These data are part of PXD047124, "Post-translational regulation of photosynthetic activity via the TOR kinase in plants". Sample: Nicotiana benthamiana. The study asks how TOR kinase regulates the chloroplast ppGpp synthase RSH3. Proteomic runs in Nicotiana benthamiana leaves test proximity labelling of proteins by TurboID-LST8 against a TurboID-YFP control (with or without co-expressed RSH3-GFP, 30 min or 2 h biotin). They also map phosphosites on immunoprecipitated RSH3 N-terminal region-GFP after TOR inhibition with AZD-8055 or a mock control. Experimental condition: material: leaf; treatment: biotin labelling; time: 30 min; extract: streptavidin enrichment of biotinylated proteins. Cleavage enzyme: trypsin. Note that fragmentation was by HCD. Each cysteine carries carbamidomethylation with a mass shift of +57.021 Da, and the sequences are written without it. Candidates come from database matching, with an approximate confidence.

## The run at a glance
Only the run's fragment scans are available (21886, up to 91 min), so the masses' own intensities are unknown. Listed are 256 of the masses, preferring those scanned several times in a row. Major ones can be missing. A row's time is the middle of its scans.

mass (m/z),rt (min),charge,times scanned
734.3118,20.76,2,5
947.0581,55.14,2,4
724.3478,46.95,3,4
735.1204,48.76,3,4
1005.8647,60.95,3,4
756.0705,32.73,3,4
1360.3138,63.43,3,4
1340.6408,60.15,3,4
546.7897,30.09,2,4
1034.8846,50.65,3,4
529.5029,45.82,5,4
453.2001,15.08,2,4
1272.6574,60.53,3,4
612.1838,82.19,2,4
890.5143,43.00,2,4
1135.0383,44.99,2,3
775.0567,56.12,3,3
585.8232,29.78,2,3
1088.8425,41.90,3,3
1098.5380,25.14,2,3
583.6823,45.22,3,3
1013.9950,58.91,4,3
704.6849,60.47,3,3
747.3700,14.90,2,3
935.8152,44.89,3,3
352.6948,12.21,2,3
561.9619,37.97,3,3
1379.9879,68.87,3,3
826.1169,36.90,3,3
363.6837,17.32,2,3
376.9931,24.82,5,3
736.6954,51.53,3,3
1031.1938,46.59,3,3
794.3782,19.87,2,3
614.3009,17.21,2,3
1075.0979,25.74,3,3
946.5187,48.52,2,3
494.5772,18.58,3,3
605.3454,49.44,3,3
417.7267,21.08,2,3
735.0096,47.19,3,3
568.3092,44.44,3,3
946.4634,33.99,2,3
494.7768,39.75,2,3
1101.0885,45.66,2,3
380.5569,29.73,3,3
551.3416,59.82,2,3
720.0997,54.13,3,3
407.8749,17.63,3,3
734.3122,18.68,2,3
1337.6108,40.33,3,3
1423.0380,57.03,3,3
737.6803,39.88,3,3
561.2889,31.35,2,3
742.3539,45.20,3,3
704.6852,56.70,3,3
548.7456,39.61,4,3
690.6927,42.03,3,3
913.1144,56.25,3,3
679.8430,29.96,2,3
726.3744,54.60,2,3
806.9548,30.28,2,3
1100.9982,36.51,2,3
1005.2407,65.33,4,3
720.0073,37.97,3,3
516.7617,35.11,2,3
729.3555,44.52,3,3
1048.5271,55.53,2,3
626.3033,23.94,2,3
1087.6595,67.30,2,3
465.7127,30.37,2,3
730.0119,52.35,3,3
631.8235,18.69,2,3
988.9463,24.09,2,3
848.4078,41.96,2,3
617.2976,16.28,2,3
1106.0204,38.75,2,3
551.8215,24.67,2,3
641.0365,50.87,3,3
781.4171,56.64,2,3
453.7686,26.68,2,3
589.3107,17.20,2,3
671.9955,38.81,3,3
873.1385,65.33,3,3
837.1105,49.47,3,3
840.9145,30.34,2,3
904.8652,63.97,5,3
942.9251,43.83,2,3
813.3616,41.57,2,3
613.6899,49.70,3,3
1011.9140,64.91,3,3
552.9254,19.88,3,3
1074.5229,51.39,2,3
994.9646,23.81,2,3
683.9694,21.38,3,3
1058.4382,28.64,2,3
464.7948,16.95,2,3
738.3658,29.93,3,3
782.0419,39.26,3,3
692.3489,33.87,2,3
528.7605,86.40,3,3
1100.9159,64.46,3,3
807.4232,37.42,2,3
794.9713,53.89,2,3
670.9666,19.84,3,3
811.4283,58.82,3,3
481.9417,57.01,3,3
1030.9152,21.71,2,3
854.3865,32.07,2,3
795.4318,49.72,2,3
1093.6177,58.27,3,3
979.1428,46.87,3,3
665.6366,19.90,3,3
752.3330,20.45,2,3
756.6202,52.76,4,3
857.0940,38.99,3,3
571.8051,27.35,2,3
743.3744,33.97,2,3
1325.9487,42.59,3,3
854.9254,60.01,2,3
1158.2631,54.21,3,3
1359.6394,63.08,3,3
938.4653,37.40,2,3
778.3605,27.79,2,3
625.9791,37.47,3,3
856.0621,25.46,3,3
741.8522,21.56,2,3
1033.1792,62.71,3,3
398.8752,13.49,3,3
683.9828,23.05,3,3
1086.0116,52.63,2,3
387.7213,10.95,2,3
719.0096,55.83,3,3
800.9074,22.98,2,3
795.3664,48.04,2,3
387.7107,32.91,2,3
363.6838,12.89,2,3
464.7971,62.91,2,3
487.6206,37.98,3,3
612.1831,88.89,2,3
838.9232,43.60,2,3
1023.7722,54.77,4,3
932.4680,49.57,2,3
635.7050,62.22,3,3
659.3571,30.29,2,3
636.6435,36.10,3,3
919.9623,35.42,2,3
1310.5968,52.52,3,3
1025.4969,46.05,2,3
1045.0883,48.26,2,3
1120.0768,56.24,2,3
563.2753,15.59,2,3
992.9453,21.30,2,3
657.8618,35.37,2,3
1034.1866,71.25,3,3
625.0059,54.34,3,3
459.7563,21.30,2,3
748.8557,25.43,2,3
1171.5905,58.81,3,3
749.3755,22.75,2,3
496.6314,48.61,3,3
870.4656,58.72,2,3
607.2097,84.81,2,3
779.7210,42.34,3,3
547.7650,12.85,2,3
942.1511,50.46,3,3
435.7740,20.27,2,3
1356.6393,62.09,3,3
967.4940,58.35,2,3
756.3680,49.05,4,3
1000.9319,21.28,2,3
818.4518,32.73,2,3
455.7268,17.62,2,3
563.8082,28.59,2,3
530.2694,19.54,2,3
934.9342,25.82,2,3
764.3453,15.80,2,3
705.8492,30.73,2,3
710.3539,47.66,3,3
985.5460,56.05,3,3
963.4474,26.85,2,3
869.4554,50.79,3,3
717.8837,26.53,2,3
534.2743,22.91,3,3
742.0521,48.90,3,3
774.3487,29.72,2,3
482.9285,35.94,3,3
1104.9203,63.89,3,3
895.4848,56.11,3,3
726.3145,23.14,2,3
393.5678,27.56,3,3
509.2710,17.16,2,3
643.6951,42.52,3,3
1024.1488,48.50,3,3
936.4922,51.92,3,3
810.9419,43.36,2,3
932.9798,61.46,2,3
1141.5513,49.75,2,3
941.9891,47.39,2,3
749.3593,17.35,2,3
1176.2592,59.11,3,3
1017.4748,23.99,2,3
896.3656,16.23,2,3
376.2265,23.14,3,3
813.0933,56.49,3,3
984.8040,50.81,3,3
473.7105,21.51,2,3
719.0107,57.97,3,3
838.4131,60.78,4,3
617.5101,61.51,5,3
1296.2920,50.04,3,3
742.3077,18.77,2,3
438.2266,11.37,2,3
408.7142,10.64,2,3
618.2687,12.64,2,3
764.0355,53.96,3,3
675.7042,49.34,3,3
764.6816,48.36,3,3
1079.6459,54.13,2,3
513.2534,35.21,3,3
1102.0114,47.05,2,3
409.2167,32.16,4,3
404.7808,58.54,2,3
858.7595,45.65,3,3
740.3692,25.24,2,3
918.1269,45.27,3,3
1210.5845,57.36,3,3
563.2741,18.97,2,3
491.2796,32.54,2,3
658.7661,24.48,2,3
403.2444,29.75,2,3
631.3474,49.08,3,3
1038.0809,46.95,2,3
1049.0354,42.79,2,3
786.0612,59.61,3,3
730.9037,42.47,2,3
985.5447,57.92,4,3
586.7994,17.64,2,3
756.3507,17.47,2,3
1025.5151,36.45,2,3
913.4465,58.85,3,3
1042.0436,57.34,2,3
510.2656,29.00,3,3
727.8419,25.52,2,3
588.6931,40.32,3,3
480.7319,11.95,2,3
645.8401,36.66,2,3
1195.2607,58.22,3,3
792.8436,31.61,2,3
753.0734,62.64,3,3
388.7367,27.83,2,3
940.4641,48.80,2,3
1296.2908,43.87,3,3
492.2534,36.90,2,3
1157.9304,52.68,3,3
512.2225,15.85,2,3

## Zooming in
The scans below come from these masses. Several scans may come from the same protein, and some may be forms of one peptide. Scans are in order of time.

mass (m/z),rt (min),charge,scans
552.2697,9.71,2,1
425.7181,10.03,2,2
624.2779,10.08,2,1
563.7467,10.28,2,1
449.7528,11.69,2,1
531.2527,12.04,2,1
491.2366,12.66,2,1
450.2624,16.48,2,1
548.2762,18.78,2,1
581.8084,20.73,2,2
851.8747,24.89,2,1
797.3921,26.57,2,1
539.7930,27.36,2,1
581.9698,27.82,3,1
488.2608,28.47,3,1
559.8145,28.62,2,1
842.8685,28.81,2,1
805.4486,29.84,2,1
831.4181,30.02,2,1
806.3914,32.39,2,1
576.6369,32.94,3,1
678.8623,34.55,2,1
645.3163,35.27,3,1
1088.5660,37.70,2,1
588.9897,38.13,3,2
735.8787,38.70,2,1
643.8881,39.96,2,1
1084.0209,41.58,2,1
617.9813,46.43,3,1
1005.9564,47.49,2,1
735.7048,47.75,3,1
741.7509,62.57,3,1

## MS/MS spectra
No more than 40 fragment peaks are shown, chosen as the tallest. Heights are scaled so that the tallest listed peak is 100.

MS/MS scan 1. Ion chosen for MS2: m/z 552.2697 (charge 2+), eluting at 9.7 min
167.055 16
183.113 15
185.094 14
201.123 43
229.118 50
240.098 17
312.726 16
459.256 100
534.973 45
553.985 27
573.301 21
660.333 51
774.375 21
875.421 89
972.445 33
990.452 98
Peak assignments:
| m/z | ion |
|---|---|
| 459.256 | y4 |
| 573.301 | y5 +N |
| 660.333 | y6 +S |
| 774.375 | y7 +N |
| 875.421 | y8 +T |
| 990.452 | y9 +D |
| 229.118 | b2 +ID |
| 972.445 | y9-H2O |
| 201.123 | a2 |
Rank 1: IDTNSNPNTK
Confidence: confident
Alternative assignments: n/a
Protein: Protein TIC 214 (TIC214, Q3C1P6, Nicotiana sylvestris)

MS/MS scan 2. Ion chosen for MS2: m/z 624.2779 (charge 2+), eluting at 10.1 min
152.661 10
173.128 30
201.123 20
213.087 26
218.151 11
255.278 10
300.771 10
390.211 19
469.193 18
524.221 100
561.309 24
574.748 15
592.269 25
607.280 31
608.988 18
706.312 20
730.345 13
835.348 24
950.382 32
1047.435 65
Peak assignments:
| m/z | ion |
|---|---|
| 390.211 | y4 |
| 592.269 | y6 +SD |
| 706.312 | y7 +N |
| 835.348 | y8 +E |
| 950.382 | y9 +D |
| 1047.435 | y10 +P |
| 524.221 | y10++ |
| 574.748 | y11++ +T |
| 201.123 | b2 +VT |
| 173.128 | a2 |
| 213.087 | int(PD) |
Rank 1: VTPDENSDGTGR
Confidence: confident
Alternative assignments: n/a
Protein: Uncharacterized protein LOC104214132 (LOC104214132, A0A1U7VAQ6, Nicotiana sylvestris)

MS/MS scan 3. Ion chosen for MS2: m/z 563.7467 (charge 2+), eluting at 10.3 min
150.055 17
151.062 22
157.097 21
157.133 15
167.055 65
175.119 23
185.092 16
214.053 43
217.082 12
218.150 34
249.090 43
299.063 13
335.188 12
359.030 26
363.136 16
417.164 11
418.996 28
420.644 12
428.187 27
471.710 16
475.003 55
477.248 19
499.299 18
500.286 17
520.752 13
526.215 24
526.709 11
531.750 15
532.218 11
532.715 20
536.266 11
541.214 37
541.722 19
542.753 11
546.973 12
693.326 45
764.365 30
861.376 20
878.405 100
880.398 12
Peak assignments:
| m/z | ion |
|---|---|
| 218.150 | y2 +AK |
| 477.248 | y4 +CV |
| 693.326 | y6 +SE |
| 764.365 | y7 +A |
| 878.405 | y8 +N |
| 249.090 | b2 +TM(ox) |
| 363.136 | b3 +N |
| 861.376 | y8-NH3 |
| 185.092 | b2-CH4SO |
| 531.750 | parent-CH4SO++ |
Rank 1: TM(ox)NASECVAK
Confidence: confident
Alternative assignments: n/a
Protein: Heat shock 70 kDa protein 15-like (LOC107784103, A0A1S3Z8Y2, Nicotiana tabacum)

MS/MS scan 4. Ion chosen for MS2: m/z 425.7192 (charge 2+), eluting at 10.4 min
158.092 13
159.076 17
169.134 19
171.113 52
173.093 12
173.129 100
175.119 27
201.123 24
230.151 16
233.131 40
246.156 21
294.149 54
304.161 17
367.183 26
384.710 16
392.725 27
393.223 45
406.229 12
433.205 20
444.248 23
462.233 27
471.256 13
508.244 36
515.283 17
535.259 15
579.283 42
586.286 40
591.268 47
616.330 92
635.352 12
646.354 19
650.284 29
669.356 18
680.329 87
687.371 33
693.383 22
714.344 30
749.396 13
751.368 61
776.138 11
Peak assignments:
| m/z | ion |
|---|---|
| 294.149 | y2 +M(ox)K |
| 508.244 | y4 +DV |
| 579.283 | y5 +A |
| 680.329 | y6 +T |
| 751.368 | y7 +A |
| 171.113 | b2 +VA |
| 230.151 | y2-CH4SO |
| 444.248 | y4-CH4SO |
| 515.283 | y5-CH4SO |
| 616.330 | y6-CH4SO |
| 687.371 | y7-CH4SO |
| 367.183 | y7-H2O++ |
Rank 1: VATADVM(ox)K
Confidence: confident
Alternative assignments: n/a
Protein: Lysosomal beta glucosidase-like (LOC104234444, A0A1U7X9H3, Nicotiana sylvestris)

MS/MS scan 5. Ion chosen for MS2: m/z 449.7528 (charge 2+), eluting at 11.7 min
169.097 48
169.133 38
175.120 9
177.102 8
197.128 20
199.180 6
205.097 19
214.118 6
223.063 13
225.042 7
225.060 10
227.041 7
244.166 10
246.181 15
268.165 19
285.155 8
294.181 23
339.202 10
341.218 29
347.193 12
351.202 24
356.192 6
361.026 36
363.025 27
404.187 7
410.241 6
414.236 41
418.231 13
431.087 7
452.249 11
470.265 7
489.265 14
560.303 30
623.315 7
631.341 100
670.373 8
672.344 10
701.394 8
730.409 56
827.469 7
Peak assignments:
| m/z | ion |
|---|---|
| 418.231 | y4 |
| 631.341 | y6 +NV |
| 730.409 | y7 +V |
| 827.469 | y8 +P |
| 414.236 | y8++ |
| 169.097 | b2 +AP |
| 268.165 | b3 +V |
| 410.241 | int(PVNV) |
Rank 1: APVNVEAAK
Confidence: likely
Alternative assignments: n/a

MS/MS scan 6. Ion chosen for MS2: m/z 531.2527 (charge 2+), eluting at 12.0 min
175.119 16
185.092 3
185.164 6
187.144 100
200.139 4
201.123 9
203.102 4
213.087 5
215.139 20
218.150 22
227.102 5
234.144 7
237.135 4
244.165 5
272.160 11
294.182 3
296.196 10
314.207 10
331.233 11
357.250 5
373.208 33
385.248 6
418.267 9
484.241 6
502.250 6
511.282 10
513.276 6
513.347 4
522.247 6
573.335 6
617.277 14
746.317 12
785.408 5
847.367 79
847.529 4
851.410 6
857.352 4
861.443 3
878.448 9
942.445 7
Peak assignments:
| m/z | ion |
|---|---|
| 373.208 | y3 +PEK |
| 502.250 | y4 +E |
| 617.277 | y5 +D |
| 746.317 | y6 +E |
| 847.367 | y7 +T |
| 215.139 | b2 +TL |
| 484.241 | y4-H2O |
| 942.445 | y8-H2O |
| 187.144 | a2 |
| 522.247 | parent-H2O++ |
| 227.102 | int(EP) |
Rank 1: TLTEDEPEK
Confidence: confident
Alternative assignments: n/a
Protein: a variant or close relative of 60S ribosomal protein L5 (LOC104218989, A0A1U7VZU9, Nicotiana sylvestris)

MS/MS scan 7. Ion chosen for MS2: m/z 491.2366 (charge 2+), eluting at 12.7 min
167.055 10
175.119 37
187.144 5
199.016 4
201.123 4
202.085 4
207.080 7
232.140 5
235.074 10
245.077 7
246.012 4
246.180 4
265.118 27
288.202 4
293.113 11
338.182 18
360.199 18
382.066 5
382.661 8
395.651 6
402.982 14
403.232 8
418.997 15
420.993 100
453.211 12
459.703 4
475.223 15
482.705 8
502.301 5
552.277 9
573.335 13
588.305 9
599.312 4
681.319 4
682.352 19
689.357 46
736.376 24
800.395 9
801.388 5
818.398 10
Peak assignments:
| m/z | ion |
|---|---|
| 175.119 | y1 +R |
| 232.140 | y2 +G |
| 360.199 | y3 +Q |
| 475.223 | y4 +D |
| 588.305 | y5 +I |
| 689.357 | y6 +T |
| 818.398 | y7 +E |
| 293.113 | b2 +YE |
| 800.395 | y7-H2O |
| 265.118 | a2 |
Rank 1: YETIDQGR
Confidence: confident
Alternative assignments: n/a
Protein: Uncharacterized protein LOC104243908 (LOC104243908, A0A1U7YFB0, Nicotiana sylvestris)

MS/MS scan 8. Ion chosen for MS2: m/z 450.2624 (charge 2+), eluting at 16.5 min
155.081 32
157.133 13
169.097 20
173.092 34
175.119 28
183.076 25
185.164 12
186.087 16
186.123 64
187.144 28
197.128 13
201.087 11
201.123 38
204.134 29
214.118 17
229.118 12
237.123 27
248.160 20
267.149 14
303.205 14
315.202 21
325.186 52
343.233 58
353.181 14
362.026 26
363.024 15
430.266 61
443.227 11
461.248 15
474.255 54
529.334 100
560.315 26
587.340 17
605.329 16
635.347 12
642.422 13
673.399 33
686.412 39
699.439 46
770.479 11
Peak assignments:
| m/z | ion |
|---|---|
| 343.233 | y3 +PVK |
| 430.266 | y4 +S |
| 529.334 | y5 +V |
| 642.422 | y6 +I |
| 699.439 | y7 +G |
| 770.479 | y8 +A |
| 201.087 | b2 +EA |
| 183.076 | b2-H2O |
| 353.181 | b4-H2O |
| 173.092 | a2 |
Rank 1: EAGIVSPVK
Confidence: confident
Alternative assignments: n/a
Protein: Cysteine proteinase 3 (LOC104224819, A0A1U7W460, Nicotiana sylvestris)

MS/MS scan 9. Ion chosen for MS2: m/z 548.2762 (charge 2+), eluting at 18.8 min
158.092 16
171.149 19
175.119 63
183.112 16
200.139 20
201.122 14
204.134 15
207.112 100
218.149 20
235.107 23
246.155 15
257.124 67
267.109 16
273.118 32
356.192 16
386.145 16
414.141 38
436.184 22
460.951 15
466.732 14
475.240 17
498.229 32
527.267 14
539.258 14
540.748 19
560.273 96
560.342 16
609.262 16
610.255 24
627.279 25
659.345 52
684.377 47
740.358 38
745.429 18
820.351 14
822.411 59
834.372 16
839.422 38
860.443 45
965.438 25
Peak assignments:
| m/z | ion |
|---|---|
| 498.229 | y4 |
| 627.279 | y5 +E |
| 740.358 | y6 +I |
| 839.422 | y7 +V |
| 257.124 | b3 +GAQ |
| 356.192 | b4 +V |
| 609.262 | y5-H2O |
| 475.240 | y8-H2O++ |
Rank 1: GAQVIEHDNL
Confidence: probable
Alternative assignments: n/a
Protein: Uncharacterized protein LOC104243908 (LOC104243908, A0A1U7YFB0, Nicotiana sylvestris)

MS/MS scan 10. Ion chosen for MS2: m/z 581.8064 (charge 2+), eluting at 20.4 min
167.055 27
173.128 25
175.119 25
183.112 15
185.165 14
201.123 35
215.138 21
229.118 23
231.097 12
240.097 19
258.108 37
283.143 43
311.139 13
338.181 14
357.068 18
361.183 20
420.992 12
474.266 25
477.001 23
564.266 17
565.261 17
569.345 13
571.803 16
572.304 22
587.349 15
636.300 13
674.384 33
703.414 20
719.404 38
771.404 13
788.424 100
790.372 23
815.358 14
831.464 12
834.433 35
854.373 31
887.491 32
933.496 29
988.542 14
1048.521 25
Peak assignments:
| m/z | ion |
|---|---|
| 175.119 | y1 +R |
| 361.183 | y3 +GE |
| 474.266 | y4 +I |
| 587.349 | y5 +I |
| 674.384 | y6 +S |
| 788.424 | y7 +N |
| 887.491 | y8 +V |
| 988.542 | y9 +T |
| 569.345 | y5-H2O |
| 771.404 | y7-NH3 |
| 258.108 | b3-H2O |
Rank 1: SSTVNSIIGER
Confidence: likely
Alternative assignments: SSTVNSILGER, unlikely
I/L variants: identical fragment masses.
Protein: Translocase of chloroplast (LOC107780482, A0A1S3YWJ9, Nicotiana tabacum)

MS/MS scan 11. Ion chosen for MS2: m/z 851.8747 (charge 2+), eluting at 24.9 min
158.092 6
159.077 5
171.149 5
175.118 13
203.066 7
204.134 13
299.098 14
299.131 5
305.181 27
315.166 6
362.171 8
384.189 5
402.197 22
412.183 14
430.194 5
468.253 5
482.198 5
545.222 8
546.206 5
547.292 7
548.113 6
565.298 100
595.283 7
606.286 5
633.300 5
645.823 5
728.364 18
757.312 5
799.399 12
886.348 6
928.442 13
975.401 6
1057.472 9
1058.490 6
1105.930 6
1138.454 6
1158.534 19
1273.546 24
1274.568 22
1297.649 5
Peak assignments:
| m/z | ion |
|---|---|
| 204.134 | y2 +GK |
| 305.181 | y3 +T |
| 468.253 | y4 +Y |
| 565.298 | y5 +P |
| 728.364 | y6 +Y |
| 799.399 | y7 +A |
| 928.442 | y8 +E |
| 1057.472 | y9 +E |
| 1158.534 | y10 +T |
| 1273.546 | y11 +D |
| 203.066 | b2 +SN(deam) |
| 430.194 | b5 +GGL |
| 545.222 | b6 +D |
| 975.401 | b10 |
| 1138.454 | b11 +Y |
| 547.292 | y5-H2O |
| 299.098 | b4-H2O |
| 412.183 | b5-H2O |
| 757.312 | b8-H2O |
| 886.348 | b9-H2O |
| 402.197 | a5 |
| 159.077 | int(TG) |
| 362.171 | int(PYT) |
Rank 1: SN(deam)GGLDTEEAYPYTGK
Confidence: confident
Alternative assignments: n/a
Protein: Cysteine proteinase 3 (LOC104224819, A0A1U7W460, Nicotiana sylvestris)

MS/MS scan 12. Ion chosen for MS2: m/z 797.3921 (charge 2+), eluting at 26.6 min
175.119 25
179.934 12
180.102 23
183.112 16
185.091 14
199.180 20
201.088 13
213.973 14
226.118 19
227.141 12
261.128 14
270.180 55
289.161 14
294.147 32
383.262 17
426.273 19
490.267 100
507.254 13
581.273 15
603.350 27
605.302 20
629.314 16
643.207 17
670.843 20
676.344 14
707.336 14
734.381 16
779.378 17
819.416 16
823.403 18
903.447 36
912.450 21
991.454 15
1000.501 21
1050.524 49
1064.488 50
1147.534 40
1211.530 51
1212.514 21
Peak assignments:
| m/z | ion |
|---|---|
| 294.147 | y2 +M(ox)K |
| 490.267 | y4 +PV |
| 603.350 | y5 +L |
| 1064.488 | y10 |
| 1211.530 | y11 +M(ox) |
| 270.180 | b3 +VGI |
| 383.262 | b4 +I |
| 426.273 | y4-CH4SO |
Rank 1: VGIIM(ox)GSDSDLPVM(ox)K
Confidence: probable
Alternative assignments: n/a
Protein: phosphoribosylaminoimidazole carboxylase (LOC104210402, A0A1U7UXY1, Nicotiana sylvestris)

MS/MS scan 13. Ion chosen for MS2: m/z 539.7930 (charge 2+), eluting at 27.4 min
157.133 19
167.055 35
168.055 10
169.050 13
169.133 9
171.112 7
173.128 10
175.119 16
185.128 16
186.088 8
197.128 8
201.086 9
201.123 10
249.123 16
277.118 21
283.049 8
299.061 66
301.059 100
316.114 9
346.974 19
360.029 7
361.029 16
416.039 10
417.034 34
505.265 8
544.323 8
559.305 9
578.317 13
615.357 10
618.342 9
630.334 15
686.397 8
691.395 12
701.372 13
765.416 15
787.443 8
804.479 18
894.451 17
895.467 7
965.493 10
Peak assignments:
| m/z | ion |
|---|---|
| 505.265 | y5 |
| 618.342 | y6 +L |
| 765.416 | y7 +F |
| 894.451 | y8 +E |
| 965.493 | y9 +A |
| 185.128 | b2 +LA |
| 157.133 | a2 |
Rank 1: LAEFLDAATK
Confidence: probable
Alternative assignments: n/a
Protein: Transportin-1 (LOC104239811, A0A1U7XLA3, Nicotiana sylvestris)

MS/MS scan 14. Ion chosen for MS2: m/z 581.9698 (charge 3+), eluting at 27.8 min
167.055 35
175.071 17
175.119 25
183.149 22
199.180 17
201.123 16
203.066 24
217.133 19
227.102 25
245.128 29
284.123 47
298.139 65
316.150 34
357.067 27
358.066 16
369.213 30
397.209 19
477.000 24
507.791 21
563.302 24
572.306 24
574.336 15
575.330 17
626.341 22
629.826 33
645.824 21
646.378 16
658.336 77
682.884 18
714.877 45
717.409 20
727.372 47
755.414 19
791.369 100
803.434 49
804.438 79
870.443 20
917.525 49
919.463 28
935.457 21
Peak assignments:
| m/z | ion |
|---|---|
| 175.119 | y1 +R |
| 791.369 | y7 |
| 919.463 | y8 +K |
| 629.826 | y11++ +PEI |
| 658.336 | y12++ +G |
| 714.877 | y13++ +L |
| 203.066 | b2 +DS |
| 316.150 | b3 +L |
| 575.330 | b11++ |
| 727.372 | y7-CH4SO |
| 626.341 | y12-CH4SO++ |
| 682.884 | y13-CH4SO++ |
| 298.139 | b3-H2O |
| 175.071 | a2 |
| 201.123 | int(SL) |
| 227.102 | int(PE) |
| 284.123 | int(GPE) |
| 397.209 | int(LGPE) |
Rank 1: DSLLGPEIKPVDAM(ox)SR
Confidence: confident
Alternative assignments: n/a
Protein: Syntaxin-51-like (LOC104234766, A0A1U7XJR0, Nicotiana sylvestris)

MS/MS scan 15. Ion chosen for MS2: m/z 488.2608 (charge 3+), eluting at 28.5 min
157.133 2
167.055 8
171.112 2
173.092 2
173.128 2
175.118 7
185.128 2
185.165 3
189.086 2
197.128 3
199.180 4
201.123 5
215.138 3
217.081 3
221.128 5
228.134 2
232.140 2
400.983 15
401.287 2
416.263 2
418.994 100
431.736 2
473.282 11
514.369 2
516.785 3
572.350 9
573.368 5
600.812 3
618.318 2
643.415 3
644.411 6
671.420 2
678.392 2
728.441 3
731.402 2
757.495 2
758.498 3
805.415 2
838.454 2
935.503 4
Peak assignments:
| m/z | ion |
|---|---|
| 175.118 | y1 +R |
| 416.263 | y3 +LQ |
| 473.282 | y4 +G |
| 572.350 | y5 +V |
| 671.420 | y6 +V |
| 728.441 | y7 +G |
| 173.092 | b2 +AT |
Rank 1: ATGLDNYGVVGLQR
Confidence: probable
Alternative assignments: n/a
Protein: Syntaxin-51-like (LOC104234766, A0A1U7XJR0, Nicotiana sylvestris)

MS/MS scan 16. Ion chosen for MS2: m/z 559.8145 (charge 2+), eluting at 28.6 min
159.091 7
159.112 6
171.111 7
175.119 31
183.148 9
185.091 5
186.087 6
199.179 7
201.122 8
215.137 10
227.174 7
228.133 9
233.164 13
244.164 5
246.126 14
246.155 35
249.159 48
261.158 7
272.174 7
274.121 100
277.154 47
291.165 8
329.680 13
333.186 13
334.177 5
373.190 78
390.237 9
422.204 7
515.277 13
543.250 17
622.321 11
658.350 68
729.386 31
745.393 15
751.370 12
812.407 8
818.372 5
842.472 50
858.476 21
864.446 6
Peak assignments:
| m/z | ion |
|---|---|
| 175.119 | y1 +R |
| 333.186 | y3 +AS |
| 658.350 | y6 +PID |
| 329.680 | y6++ |
| 729.386 | y7 +A |
| 842.472 | y8 +L |
| 277.154 | b2 +YL |
| 390.237 | b3 +L |
| 249.159 | a2 |
Rank 1: YLLAPIDASR
Confidence: confident
Alternative assignments: n/a
Protein: Uncharacterized protein LOC104225218 (LOC104225218, A0A1U7WDF8, Nicotiana sylvestris)

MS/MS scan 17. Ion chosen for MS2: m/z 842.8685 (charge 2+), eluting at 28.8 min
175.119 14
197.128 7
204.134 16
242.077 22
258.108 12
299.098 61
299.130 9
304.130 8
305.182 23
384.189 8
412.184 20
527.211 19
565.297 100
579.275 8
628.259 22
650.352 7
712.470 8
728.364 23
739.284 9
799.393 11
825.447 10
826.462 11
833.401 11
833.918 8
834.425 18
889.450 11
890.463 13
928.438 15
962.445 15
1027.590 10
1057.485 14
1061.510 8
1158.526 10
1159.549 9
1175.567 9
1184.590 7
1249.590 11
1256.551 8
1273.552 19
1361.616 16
Compared with scan 11, the neutral mass is about 18.01 Da lighter. The peaks in common include scan 11's y3, y5, y6, y7, y8, y9, y10 and y11. Shifted by that mass: that scan's b5 to 412.184, b6 to 527.211.
Peak assignments:
| m/z | ion |
|---|---|
| 204.134 | y2 +GK |
| 305.182 | y3 +T |
| 565.297 | y5 +PY |
| 728.364 | y6 +Y |
| 799.393 | y7 +A |
| 928.438 | y8 +E |
| 1057.485 | y9 +E |
| 1158.526 | y10 +T |
| 1273.552 | y11 +D |
| 242.077 | b3 +SN(-nh3)G |
| 299.098 | b4 +G |
| 412.184 | b5 +L |
| 527.211 | b6 +D |
| 628.259 | b7 +T |
| 1256.551 | y11-NH3 |
| 739.284 | b8-H2O |
| 384.189 | a5 |
Rank 1: SN(-nh3)GGLDTEEAYPYTGK
Confidence: likely
Alternative assignments: n/a
Protein: Cysteine proteinase 3 (LOC104224819, A0A1U7W460, Nicotiana sylvestris), if the peptide is right

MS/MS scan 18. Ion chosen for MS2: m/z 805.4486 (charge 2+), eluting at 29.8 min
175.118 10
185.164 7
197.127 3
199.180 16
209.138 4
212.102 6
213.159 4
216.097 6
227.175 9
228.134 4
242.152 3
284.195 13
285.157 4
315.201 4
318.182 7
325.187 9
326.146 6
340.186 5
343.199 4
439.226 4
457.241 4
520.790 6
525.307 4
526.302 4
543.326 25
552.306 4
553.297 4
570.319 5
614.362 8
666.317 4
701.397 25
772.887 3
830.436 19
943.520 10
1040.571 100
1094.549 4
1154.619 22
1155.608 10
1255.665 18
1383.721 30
Peak assignments:
| m/z | ion |
|---|---|
| 175.118 | y1 +R |
| 543.326 | y5 |
| 614.362 | y6 +A |
| 701.397 | y7 +S |
| 830.436 | y8 +E |
| 943.520 | y9 +L |
| 1040.571 | y10 +P |
| 520.790 | y10++ |
| 1154.619 | y11 +N |
| 1255.665 | y12 +T |
| 1383.721 | y14 +GA |
| 227.175 | b2 +II |
| 284.195 | b3 +G |
| 570.319 | b6 +ATN |
| 525.307 | y5-H2O |
| 526.302 | y5-NH3 |
| 552.306 | b6-H2O |
| 553.297 | b6-NH3 |
| 199.180 | a2 |
| 212.102 | int(NP) |
| 216.097 | int(TN) |
| 242.152 | int(IGA) |
| 325.187 | int(NPL) |
| 340.186 | int(PLE) |
| 343.199 | int(IGAT) |
Rank 1: IIGATNPLESAPGTIR
Confidence: likely
Alternative assignments: LIGATNPLESAPGTIR, unlikely
I/L variants: identical fragment masses.
Protein: Nucleoside diphosphate kinase 1 (Q56E62, Nicotiana tabacum)

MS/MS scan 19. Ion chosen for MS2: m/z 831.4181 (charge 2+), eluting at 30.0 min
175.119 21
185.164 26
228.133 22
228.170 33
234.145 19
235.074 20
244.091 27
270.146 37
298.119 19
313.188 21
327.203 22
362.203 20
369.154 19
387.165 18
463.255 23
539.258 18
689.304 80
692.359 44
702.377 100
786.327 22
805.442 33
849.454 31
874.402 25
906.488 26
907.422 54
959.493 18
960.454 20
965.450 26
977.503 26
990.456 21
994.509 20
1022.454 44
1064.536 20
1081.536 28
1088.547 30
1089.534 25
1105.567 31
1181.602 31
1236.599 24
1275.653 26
Peak assignments:
| m/z | ion |
|---|---|
| 234.145 | y2 +SK |
| 362.203 | y3 +Q |
| 463.255 | y4 +T |
| 702.377 | y7 +PAA |
| 849.454 | y8 +F |
| 977.503 | y9 +Q |
| 1105.567 | y10 +Q |
| 1275.653 | y12 +GI |
| 387.165 | b3 +EWA |
| 960.454 | b8 |
| 959.493 | y9-H2O |
| 1088.547 | y10-NH3 |
| 298.119 | b2-H2O |
| 369.154 | b3-H2O |
| 539.258 | b5-H2O |
Rank 1: EWAGIQQFPAATQSK
Confidence: confident
Alternative assignments: n/a
Protein: Translocase of chloroplast (LOC107780482, A0A1S3YWJ9, Nicotiana tabacum)

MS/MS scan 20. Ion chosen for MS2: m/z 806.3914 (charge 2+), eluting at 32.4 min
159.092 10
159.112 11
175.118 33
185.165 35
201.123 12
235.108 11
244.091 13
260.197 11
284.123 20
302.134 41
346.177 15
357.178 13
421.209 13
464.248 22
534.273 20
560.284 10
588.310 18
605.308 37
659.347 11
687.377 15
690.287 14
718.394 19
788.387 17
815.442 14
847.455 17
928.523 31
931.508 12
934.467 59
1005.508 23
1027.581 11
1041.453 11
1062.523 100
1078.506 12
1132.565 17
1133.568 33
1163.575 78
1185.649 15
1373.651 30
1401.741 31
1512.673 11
Peak assignments:
| m/z | ion |
|---|---|
| 260.197 | y2 +LK |
| 534.273 | y4 +NC |
| 605.308 | y5 +A |
| 718.394 | y6 +L |
| 934.467 | y8 +SE |
| 1005.508 | y9 +A |
| 1062.523 | y10 +G |
| 1163.575 | y11 +T |
| 302.134 | b3 +VSD |
| 1078.506 | b11 |
| 284.123 | b3-H2O |
| 159.112 | a2 |
Rank 1: VSDFTGASELANCLK
Confidence: confident
Alternative assignments: n/a
Protein: malate dehydrogenase (LOC104227965, A0A1U7WVE0, Nicotiana sylvestris)

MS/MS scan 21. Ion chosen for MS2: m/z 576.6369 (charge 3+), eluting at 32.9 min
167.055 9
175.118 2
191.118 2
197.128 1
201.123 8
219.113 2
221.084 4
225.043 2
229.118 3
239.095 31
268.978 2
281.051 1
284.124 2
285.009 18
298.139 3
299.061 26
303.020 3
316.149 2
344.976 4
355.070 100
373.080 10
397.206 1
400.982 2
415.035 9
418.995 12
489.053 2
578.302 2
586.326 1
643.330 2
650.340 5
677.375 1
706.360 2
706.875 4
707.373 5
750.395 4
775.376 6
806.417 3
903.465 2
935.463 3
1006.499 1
Against scan 14, the neutral mass is about 16.00 Da lighter. Recurring here: that scan's b3 and y1. Shifted by that mass, divided by the ion's charge: scan 14's y7 to 775.376, y8 to 903.465, y12++ to 650.340, y13++ to 706.875.
Peak assignments:
| m/z | ion |
|---|---|
| 175.118 | y1 +R |
| 775.376 | y7 |
| 903.465 | y8 +K |
| 650.340 | y12++ |
| 706.875 | y13++ +L |
| 316.149 | b3 +DSL |
| 298.139 | b3-H2O |
| 707.373 | y13++ M+1 |
Rank 1: DSLLGPEIKPVDAMSR
Confidence: probable
Alternative assignments: n/a
Protein: Syntaxin-51-like (LOC104234766, A0A1U7XJR0, Nicotiana sylvestris)

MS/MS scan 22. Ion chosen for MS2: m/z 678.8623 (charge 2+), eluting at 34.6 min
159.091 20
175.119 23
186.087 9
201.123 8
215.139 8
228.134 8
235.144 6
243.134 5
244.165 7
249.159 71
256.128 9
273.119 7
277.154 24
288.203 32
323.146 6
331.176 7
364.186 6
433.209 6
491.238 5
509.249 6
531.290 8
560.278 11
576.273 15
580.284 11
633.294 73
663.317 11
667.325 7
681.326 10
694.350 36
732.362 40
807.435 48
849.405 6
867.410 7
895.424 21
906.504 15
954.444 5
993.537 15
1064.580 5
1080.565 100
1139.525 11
Peak assignments:
| m/z | ion |
|---|---|
| 175.119 | y1 +R |
| 288.203 | y2 +L |
| 531.290 | y4 +QD |
| 694.350 | y5 +Y |
| 807.435 | y6 +L |
| 906.504 | y7 +V |
| 993.537 | y8 +S |
| 1080.565 | y9 +S |
| 277.154 | b2 +YL |
| 364.186 | b3 +S |
| 433.209 | b4-H2O |
| 249.159 | a2 |
| 201.123 | int(LS) |
Rank 1: YLSSVLYQDLR
Confidence: confident
Alternative assignments: n/a
Protein: Cysteine synthase (LOC104243686, A0A1U7YEK3, Nicotiana sylvestris)

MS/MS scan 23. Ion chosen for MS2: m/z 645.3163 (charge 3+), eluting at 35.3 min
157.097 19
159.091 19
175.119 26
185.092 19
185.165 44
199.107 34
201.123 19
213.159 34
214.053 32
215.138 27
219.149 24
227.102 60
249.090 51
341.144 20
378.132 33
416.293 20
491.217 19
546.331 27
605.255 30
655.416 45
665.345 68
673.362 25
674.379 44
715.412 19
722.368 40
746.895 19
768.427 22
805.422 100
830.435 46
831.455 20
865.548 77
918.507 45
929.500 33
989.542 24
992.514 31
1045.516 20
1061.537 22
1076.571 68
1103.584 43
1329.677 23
Peak assignments:
| m/z | ion |
|---|---|
| 416.293 | y3 +LRK |
| 674.379 | y5 +EE |
| 805.422 | y6 +M |
| 918.507 | y7 +I |
| 989.542 | y8 +A |
| 1103.584 | y9 +N |
| 1329.677 | y11 +PE |
| 665.345 | y11++ |
| 722.368 | y12++ +N |
| 249.090 | b2 +TM(ox) |
| 378.132 | b3 +E |
| 491.217 | b4 +I |
| 605.255 | b5 +N |
| 185.092 | b2-CH4SO |
| 341.144 | int(NPE) |
Rank 1: TM(ox)EINPENAIMEELRK
Confidence: confident
Alternative assignments: n/a
Protein: Heat shock cognate protein 80-like (LOC104215281, A0A1U7VN87, Nicotiana sylvestris)

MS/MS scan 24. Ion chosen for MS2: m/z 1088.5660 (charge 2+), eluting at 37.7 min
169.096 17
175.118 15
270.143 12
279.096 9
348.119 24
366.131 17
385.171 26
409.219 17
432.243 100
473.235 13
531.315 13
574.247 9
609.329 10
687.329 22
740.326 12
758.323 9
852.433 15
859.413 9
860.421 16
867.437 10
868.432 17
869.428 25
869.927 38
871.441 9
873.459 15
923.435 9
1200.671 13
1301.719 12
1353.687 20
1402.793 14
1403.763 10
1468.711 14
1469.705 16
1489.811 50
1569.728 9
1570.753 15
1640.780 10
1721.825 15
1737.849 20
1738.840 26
Peak assignments:
| m/z | ion |
|---|---|
| 432.243 | y4 |
| 531.315 | y5 +V |
| 873.459 | y8 +NDI |
| 1200.671 | y11 +LTL |
| 1301.719 | y12 +T |
| 1402.793 | y13 +T |
| 1489.811 | y14 +S |
| 574.247 | b6 |
| 687.329 | b7 +I |
Rank 1: VDTGSNISTTLTLNDIVPSTK
Confidence: probable
Alternative assignments: n/a
Protein: a variant or close relative of Voltage-dependent anion-selective channel protein (LOC104221208, A0A1U7W794, Nicotiana sylvestris)

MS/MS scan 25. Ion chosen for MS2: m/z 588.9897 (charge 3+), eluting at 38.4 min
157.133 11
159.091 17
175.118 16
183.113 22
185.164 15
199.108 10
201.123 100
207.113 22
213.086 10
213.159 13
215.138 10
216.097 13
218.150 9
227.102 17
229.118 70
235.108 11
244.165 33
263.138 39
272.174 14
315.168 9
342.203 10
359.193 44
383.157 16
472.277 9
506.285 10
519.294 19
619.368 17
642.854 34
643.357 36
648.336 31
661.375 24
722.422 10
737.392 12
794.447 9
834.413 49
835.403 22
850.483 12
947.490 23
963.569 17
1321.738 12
Peak assignments:
| m/z | ion |
|---|---|
| 359.193 | y3 +PDK |
| 472.277 | y4 +I |
| 722.422 | y6 +HI |
| 1321.738 | y11 |
| 661.375 | y11++ |
| 229.118 | b2 +LD |
| 201.123 | a2 |
| 737.392 | int(PELFIH) |
Rank 1: LDSQPELFIHIIPDK
Confidence: probable
Alternative assignments: n/a
Protein: Heat shock cognate protein 80-like (LOC104215281, A0A1U7VN87, Nicotiana sylvestris)

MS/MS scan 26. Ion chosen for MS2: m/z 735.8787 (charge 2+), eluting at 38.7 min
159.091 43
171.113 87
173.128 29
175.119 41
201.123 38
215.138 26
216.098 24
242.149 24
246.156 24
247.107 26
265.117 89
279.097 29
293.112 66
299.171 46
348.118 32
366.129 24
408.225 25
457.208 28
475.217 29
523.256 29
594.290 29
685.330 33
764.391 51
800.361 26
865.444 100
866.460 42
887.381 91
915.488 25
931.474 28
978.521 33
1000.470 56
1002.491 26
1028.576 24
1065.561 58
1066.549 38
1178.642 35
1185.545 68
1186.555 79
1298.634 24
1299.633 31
Peak assignments:
| m/z | ion |
|---|---|
| 408.225 | y3 +FNK |
| 523.256 | y4 +D |
| 594.290 | y5 +A |
| 865.444 | y8 +TGL |
| 978.521 | y9 +I |
| 1065.561 | y10 +S |
| 1178.642 | y11 +L |
| 293.112 | b2 +EY |
| 764.391 | b7 |
| 475.217 | b4-H2O |
| 265.117 | a2 |
| 242.149 | int(GLA) |
Rank 1: EYLSITGLADFNK
Confidence: confident
Alternative assignments: n/a
Protein: Aspartate aminotransferase (LOC104214381, A0A1U7V275, Nicotiana sylvestris)

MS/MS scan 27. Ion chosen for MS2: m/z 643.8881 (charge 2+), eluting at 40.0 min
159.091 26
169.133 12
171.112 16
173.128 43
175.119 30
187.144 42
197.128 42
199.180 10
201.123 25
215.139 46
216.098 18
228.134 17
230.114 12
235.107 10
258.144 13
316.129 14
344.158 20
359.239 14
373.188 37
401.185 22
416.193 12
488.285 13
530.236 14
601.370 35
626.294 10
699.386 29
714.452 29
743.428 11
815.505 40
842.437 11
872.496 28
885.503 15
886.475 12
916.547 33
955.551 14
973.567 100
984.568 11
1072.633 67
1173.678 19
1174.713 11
Peak assignments:
| m/z | ion |
|---|---|
| 175.119 | y1 +R |
| 359.239 | y3 +AL |
| 488.285 | y4 +E |
| 601.370 | y5 +L |
| 714.452 | y6 +I |
| 815.505 | y7 +T |
| 916.547 | y8 +T |
| 973.567 | y9 +G |
| 1072.633 | y10 +V |
| 1173.678 | y11 +T |
| 215.139 | b2 +IT |
| 955.551 | y9-H2O |
| 197.128 | b2-H2O |
| 187.144 | a2 |
| 173.128 | int(TV-CO) |
| 201.123 | int(TV) |
| 258.144 | int(TVG) |
Rank 1: ITVGTTILEALR
Confidence: confident
Alternative assignments: n/a
Protein: a variant or close relative of Lysosomal beta glucosidase-like (LOC104234444, A0A1U7X9H3, Nicotiana sylvestris)

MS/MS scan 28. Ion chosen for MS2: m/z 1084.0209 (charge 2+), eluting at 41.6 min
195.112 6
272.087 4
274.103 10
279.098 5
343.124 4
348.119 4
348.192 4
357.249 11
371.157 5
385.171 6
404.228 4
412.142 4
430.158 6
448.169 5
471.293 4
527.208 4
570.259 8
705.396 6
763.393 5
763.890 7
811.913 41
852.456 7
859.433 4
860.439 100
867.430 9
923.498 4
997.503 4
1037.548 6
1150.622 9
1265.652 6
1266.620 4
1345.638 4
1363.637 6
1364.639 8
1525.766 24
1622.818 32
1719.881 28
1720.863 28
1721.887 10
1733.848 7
Peak assignments:
| m/z | ion |
|---|---|
| 357.249 | y3 +PIK |
| 471.293 | y4 +N |
| 705.396 | y6 +SF |
| 852.456 | y7 +F |
| 923.498 | y8 +A |
| 1037.548 | y9 +N |
| 1150.622 | y10 +L |
| 1265.652 | y11 +D |
| 1525.766 | y13 +PY |
| 763.393 | y13++ |
| 1622.818 | y14 +P |
| 811.913 | y14++ |
| 1719.881 | y15 +P |
| 860.439 | y15++ |
| 274.103 | b3 +SAD |
| 448.169 | b5 +SS |
| 343.124 | b4-H2O |
| 430.158 | b5-H2O |
| 527.208 | b6-H2O |
| 195.112 | int(PP) |
| 279.098 | int(YD) |
| 570.259 | int(PPPYD) |
| 763.890 | y13++ M+1 |
Rank 1: SADSSPPPYDLNAFSFNPIK
Confidence: confident
Alternative assignments: n/a
Protein: Thiamine thiazole synthase, chloroplastic (LOC104224143, A0A1U7WHB6, Nicotiana sylvestris)

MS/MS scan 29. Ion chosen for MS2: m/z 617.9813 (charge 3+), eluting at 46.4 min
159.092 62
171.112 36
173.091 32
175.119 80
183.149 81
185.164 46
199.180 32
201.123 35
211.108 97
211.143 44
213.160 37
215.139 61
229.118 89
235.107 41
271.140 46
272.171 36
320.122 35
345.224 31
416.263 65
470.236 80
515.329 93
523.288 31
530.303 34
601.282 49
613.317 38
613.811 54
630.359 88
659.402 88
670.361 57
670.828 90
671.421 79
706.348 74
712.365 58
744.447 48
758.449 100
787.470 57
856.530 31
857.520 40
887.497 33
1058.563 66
Peak assignments:
| m/z | ion |
|---|---|
| 175.119 | y1 +R |
| 345.224 | y3 +VA |
| 416.263 | y4 +A |
| 515.329 | y5 +V |
| 671.421 | y7 +GV |
| 758.449 | y8 +S |
| 887.497 | y9 +E |
| 1058.563 | y11 +GN |
| 229.118 | b2 +(ac)-SV |
| 211.108 | b2-H2O |
| 201.123 | a2 |
| 320.122 | int(GFD) |
Rank 1: (ac)-SVVGFDFGNESGVVAVAR
Confidence: confident
Alternative assignments: n/a
Protein: Heat shock 70 kDa protein 15-like (LOC107784103, A0A1S3Z8Y2, Nicotiana tabacum)

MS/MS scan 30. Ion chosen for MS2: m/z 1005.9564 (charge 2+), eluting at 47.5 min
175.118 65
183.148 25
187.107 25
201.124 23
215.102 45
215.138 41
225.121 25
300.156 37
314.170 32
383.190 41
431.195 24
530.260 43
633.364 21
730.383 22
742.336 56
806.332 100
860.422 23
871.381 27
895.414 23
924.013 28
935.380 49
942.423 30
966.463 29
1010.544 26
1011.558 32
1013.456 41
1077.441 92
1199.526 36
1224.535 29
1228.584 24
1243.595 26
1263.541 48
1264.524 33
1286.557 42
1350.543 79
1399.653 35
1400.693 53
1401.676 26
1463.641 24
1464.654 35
Peak assignments:
| m/z | ion |
|---|---|
| 175.118 | y1 +R |
| 806.332 | y6 |
| 935.380 | y7 +E |
| 1077.441 | y9 +AA |
| 1463.641 | y12 +LSW |
| 215.102 | b2 +DV |
| 314.170 | b3 +V |
| 742.336 | y6-CH4SO |
| 871.381 | y7-CH4SO |
| 1013.456 | y9-CH4SO |
| 1199.526 | y10-CH4SO |
| 1286.557 | y11-CH4SO |
| 1399.653 | y12-CH4SO |
| 383.190 | b4-H2O |
| 530.260 | b5-H2O |
| 187.107 | a2 |
| 201.124 | int(LS) |
| 1464.654 | y12 M+1 |
Rank 1: DVVSFLSWAAEPEM(ox)EER
Confidence: confident
Alternative assignments: n/a
Protein: Cytochrome c1-2, heme protein, mitochondrial-like (LOC104215880, A0A1U7VP42, Nicotiana sylvestris)

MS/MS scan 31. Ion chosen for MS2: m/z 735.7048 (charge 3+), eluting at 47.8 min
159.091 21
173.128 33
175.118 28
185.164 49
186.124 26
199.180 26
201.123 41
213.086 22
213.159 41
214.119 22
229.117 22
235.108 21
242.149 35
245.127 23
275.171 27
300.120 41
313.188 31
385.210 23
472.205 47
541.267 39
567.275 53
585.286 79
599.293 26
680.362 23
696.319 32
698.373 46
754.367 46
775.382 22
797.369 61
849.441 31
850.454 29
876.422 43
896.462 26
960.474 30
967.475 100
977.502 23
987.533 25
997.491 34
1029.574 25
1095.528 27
Peak assignments:
| m/z | ion |
|---|---|
| 275.171 | y2 +QK |
| 567.275 | y4 +YE |
| 696.319 | y5 +E |
| 797.369 | y6 +T |
| 967.475 | y8 +GL |
| 1095.528 | y9 +Q |
| 754.367 | y13++ |
| 472.205 | b5 |
| 585.286 | b6 +L |
| 698.373 | b7 +I |
| 997.491 | b10 +PSD |
| 680.362 | b7-H2O |
| 201.123 | int(VE-CO) |
| 229.117 | int(VE) |
| 242.149 | int(LQ) |
| 300.120 | int(PSD) |
Rank 1: N(deam)GVEALIPSDLQGLTEYEQK
Confidence: probable
Alternative assignments: n/a
Protein: malate dehydrogenase (LOC104227965, A0A1U7WVE0, Nicotiana sylvestris)

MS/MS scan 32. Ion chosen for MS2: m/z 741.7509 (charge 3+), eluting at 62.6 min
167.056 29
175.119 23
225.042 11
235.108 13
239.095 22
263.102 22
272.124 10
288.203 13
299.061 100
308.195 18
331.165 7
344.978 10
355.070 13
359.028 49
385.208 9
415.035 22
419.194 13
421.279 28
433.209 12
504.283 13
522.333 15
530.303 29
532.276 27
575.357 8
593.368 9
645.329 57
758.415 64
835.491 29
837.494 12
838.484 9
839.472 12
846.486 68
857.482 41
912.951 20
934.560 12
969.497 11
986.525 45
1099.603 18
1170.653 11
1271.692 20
Peak assignments:
| m/z | ion |
|---|---|
| 175.119 | y1 +R |
| 288.203 | y2 +I |
| 530.303 | y4 +NQ |
| 645.329 | y5 +D |
| 758.415 | y6 +L |
| 857.482 | y7 +V |
| 986.525 | y8 +E |
| 1099.603 | y9 +L |
| 1170.653 | y10 +A |
| 1271.692 | y11 +T |
| 846.486 | y15++ |
| 263.102 | b2 +FD |
| 419.194 | b4 +VG |
| 532.276 | b5 +L |
| 839.472 | b8 +PPI |
| 969.497 | y8-NH3 |
| 235.108 | a2 |
| 504.283 | a5 |
| 272.124 | int(DVG) |
| 308.195 | int(LPP) |
| 385.208 | int(DVGL) |
| 421.279 | int(LPPI) |
| 593.368 | int(PPILTA) |
Rank 1: FDVGLPPILTALEVLDNQIR
Confidence: likely
Alternative assignments: n/a

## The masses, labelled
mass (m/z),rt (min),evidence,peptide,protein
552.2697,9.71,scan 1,IDTNSNPNTK,TIC214
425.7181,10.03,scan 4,VATADVM(ox)K,Lysosomal beta glucosidase-like (A0A1U7X9H3)
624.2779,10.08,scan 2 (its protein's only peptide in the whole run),VTPDENSDGTGR,Uncharacterized protein LOC104214132 (A0A1U7VAQ6) (rests on one peptide)
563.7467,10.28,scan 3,TM(ox)NASECVAK,Heat shock 70 kDa protein 15-like (A0A1S3Z8Y2)
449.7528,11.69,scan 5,APVNVEAAK (uncertain),-
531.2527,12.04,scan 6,TLTEDEPEK,a variant or close relative of 60S ribosomal protein L5 (A0A1U7VZU9)
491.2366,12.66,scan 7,YETIDQGR,Uncharacterized protein LOC104243908 (A0A1U7YFB0)
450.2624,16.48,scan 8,EAGIVSPVK,Cysteine proteinase 3 (A0A1U7W460)
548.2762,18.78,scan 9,GAQVIEHDNL,Uncharacterized protein LOC104243908 (A0A1U7YFB0)
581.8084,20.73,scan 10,SSTVNSIIGER (I or L uncertain),Translocase of chloroplast (A0A1S3YWJ9)
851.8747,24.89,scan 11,SN(deam)GGLDTEEAYPYTGK,Cysteine proteinase 3 (A0A1U7W460)
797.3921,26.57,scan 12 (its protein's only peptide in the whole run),VGIIM(ox)GSDSDLPVM(ox)K,phosphoribosylaminoimidazole carboxylase (A0A1U7UXY1) (rests on one peptide)
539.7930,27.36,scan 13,LAEFLDAATK,Transportin-1 (A0A1U7XLA3)
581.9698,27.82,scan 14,DSLLGPEIKPVDAM(ox)SR,Syntaxin-51-like (A0A1U7XJR0)
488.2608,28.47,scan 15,ATGLDNYGVVGLQR,Syntaxin-51-like (A0A1U7XJR0)
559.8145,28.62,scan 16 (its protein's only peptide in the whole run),YLLAPIDASR,Uncharacterized protein LOC104225218 (A0A1U7WDF8) (rests on one peptide)
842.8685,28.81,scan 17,SN(-nh3)GGLDTEEAYPYTGK (uncertain),"Cysteine proteinase 3 (A0A1U7W460), if the peptide is right"
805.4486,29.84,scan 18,IIGATNPLESAPGTIR (I or L uncertain),Nucleoside diphosphate kinase 1 (Q56E62)
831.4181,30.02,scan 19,EWAGIQQFPAATQSK,Translocase of chloroplast (A0A1S3YWJ9)
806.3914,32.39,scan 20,VSDFTGASELANCLK,malate dehydrogenase (A0A1U7WVE0)
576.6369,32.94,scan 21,DSLLGPEIKPVDAMSR,Syntaxin-51-like (A0A1U7XJR0)
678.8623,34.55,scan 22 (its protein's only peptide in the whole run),YLSSVLYQDLR,Cysteine synthase (A0A1U7YEK3) (rests on one peptide)
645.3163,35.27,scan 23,TM(ox)EINPENAIMEELRK,Heat shock cognate protein 80-like (A0A1U7VN87)
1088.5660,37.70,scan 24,VDTGSNISTTLTLNDIVPSTK,a variant or close relative of Voltage-dependent anion-selective channel protein (A0A1U7W794)
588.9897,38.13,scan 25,LDSQPELFIHIIPDK,Heat shock cognate protein 80-like (A0A1U7VN87)
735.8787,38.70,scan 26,EYLSITGLADFNK,Aspartate aminotransferase (A0A1U7V275)
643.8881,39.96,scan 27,ITVGTTILEALR,a variant or close relative of Lysosomal beta glucosidase-like (A0A1U7X9H3)
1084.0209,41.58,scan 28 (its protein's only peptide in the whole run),SADSSPPPYDLNAFSFNPIK,"Thiamine thiazole synthase, chloroplastic (A0A1U7WHB6) (rests on one peptide)"
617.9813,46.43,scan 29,(ac)-SVVGFDFGNESGVVAVAR,Heat shock 70 kDa protein 15-like (A0A1S3Z8Y2)
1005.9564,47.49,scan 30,DVVSFLSWAAEPEM(ox)EER,"Cytochrome c1-2, heme protein, mitochondrial-like (A0A1U7VP42)"
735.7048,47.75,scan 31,N(deam)GVEALIPSDLQGLTEYEQK,malate dehydrogenase (A0A1U7WVE0)
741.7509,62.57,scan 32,FDVGLPPILTALEVLDNQIR (uncertain),-

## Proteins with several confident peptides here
- Scans 3 and 29: 2 peptides of Heat shock 70 kDa protein 15-like (LOC107784103, A0A1S3Z8Y2, Nicotiana tabacum). These scans cover residues 2-19 and 362-371 of its 854 residues.
- Scans 4 and 27: 2 peptides of Lysosomal beta glucosidase-like (LOC104234444, A0A1U7X9H3, Nicotiana sylvestris) or of its close relatives.
- Scans 7 and 9: 2 peptides of Uncharacterized protein LOC104243908 (LOC104243908, A0A1U7YFB0, Nicotiana sylvestris). These scans cover residues 283-290 and 343-352 of its 352 residues.
- Scans 8 and 11: 2 peptides of Cysteine proteinase 3 (LOC104224819, A0A1U7W460, Nicotiana sylvestris). These scans cover residues 151-159 and 221-236 of its 360 residues. Scan 17 may belong here too.
- Scans 10 and 19: 2 peptides of Translocase of chloroplast (LOC107780482, A0A1S3YWJ9, Nicotiana tabacum). These scans cover residues 8-22 and 51-61 of its 301 residues.
- Scans 14, 15 and 21: 2 peptides of Syntaxin-51-like (LOC104234766, A0A1U7XJR0, Nicotiana sylvestris). These scans cover residues 108-137 of its 233 residues.
- Scans 20 and 31: 2 peptides of malate dehydrogenase (LOC104227965, A0A1U7WVE0, Nicotiana sylvestris). These scans cover residues 175-189 and 395-414 of its 441 residues.
- Scans 23 and 25: 2 peptides of Heat shock cognate protein 80-like (LOC104215281, A0A1U7VN87, Nicotiana sylvestris). These scans cover residues 57-71 and 604-619 of its 699 residues.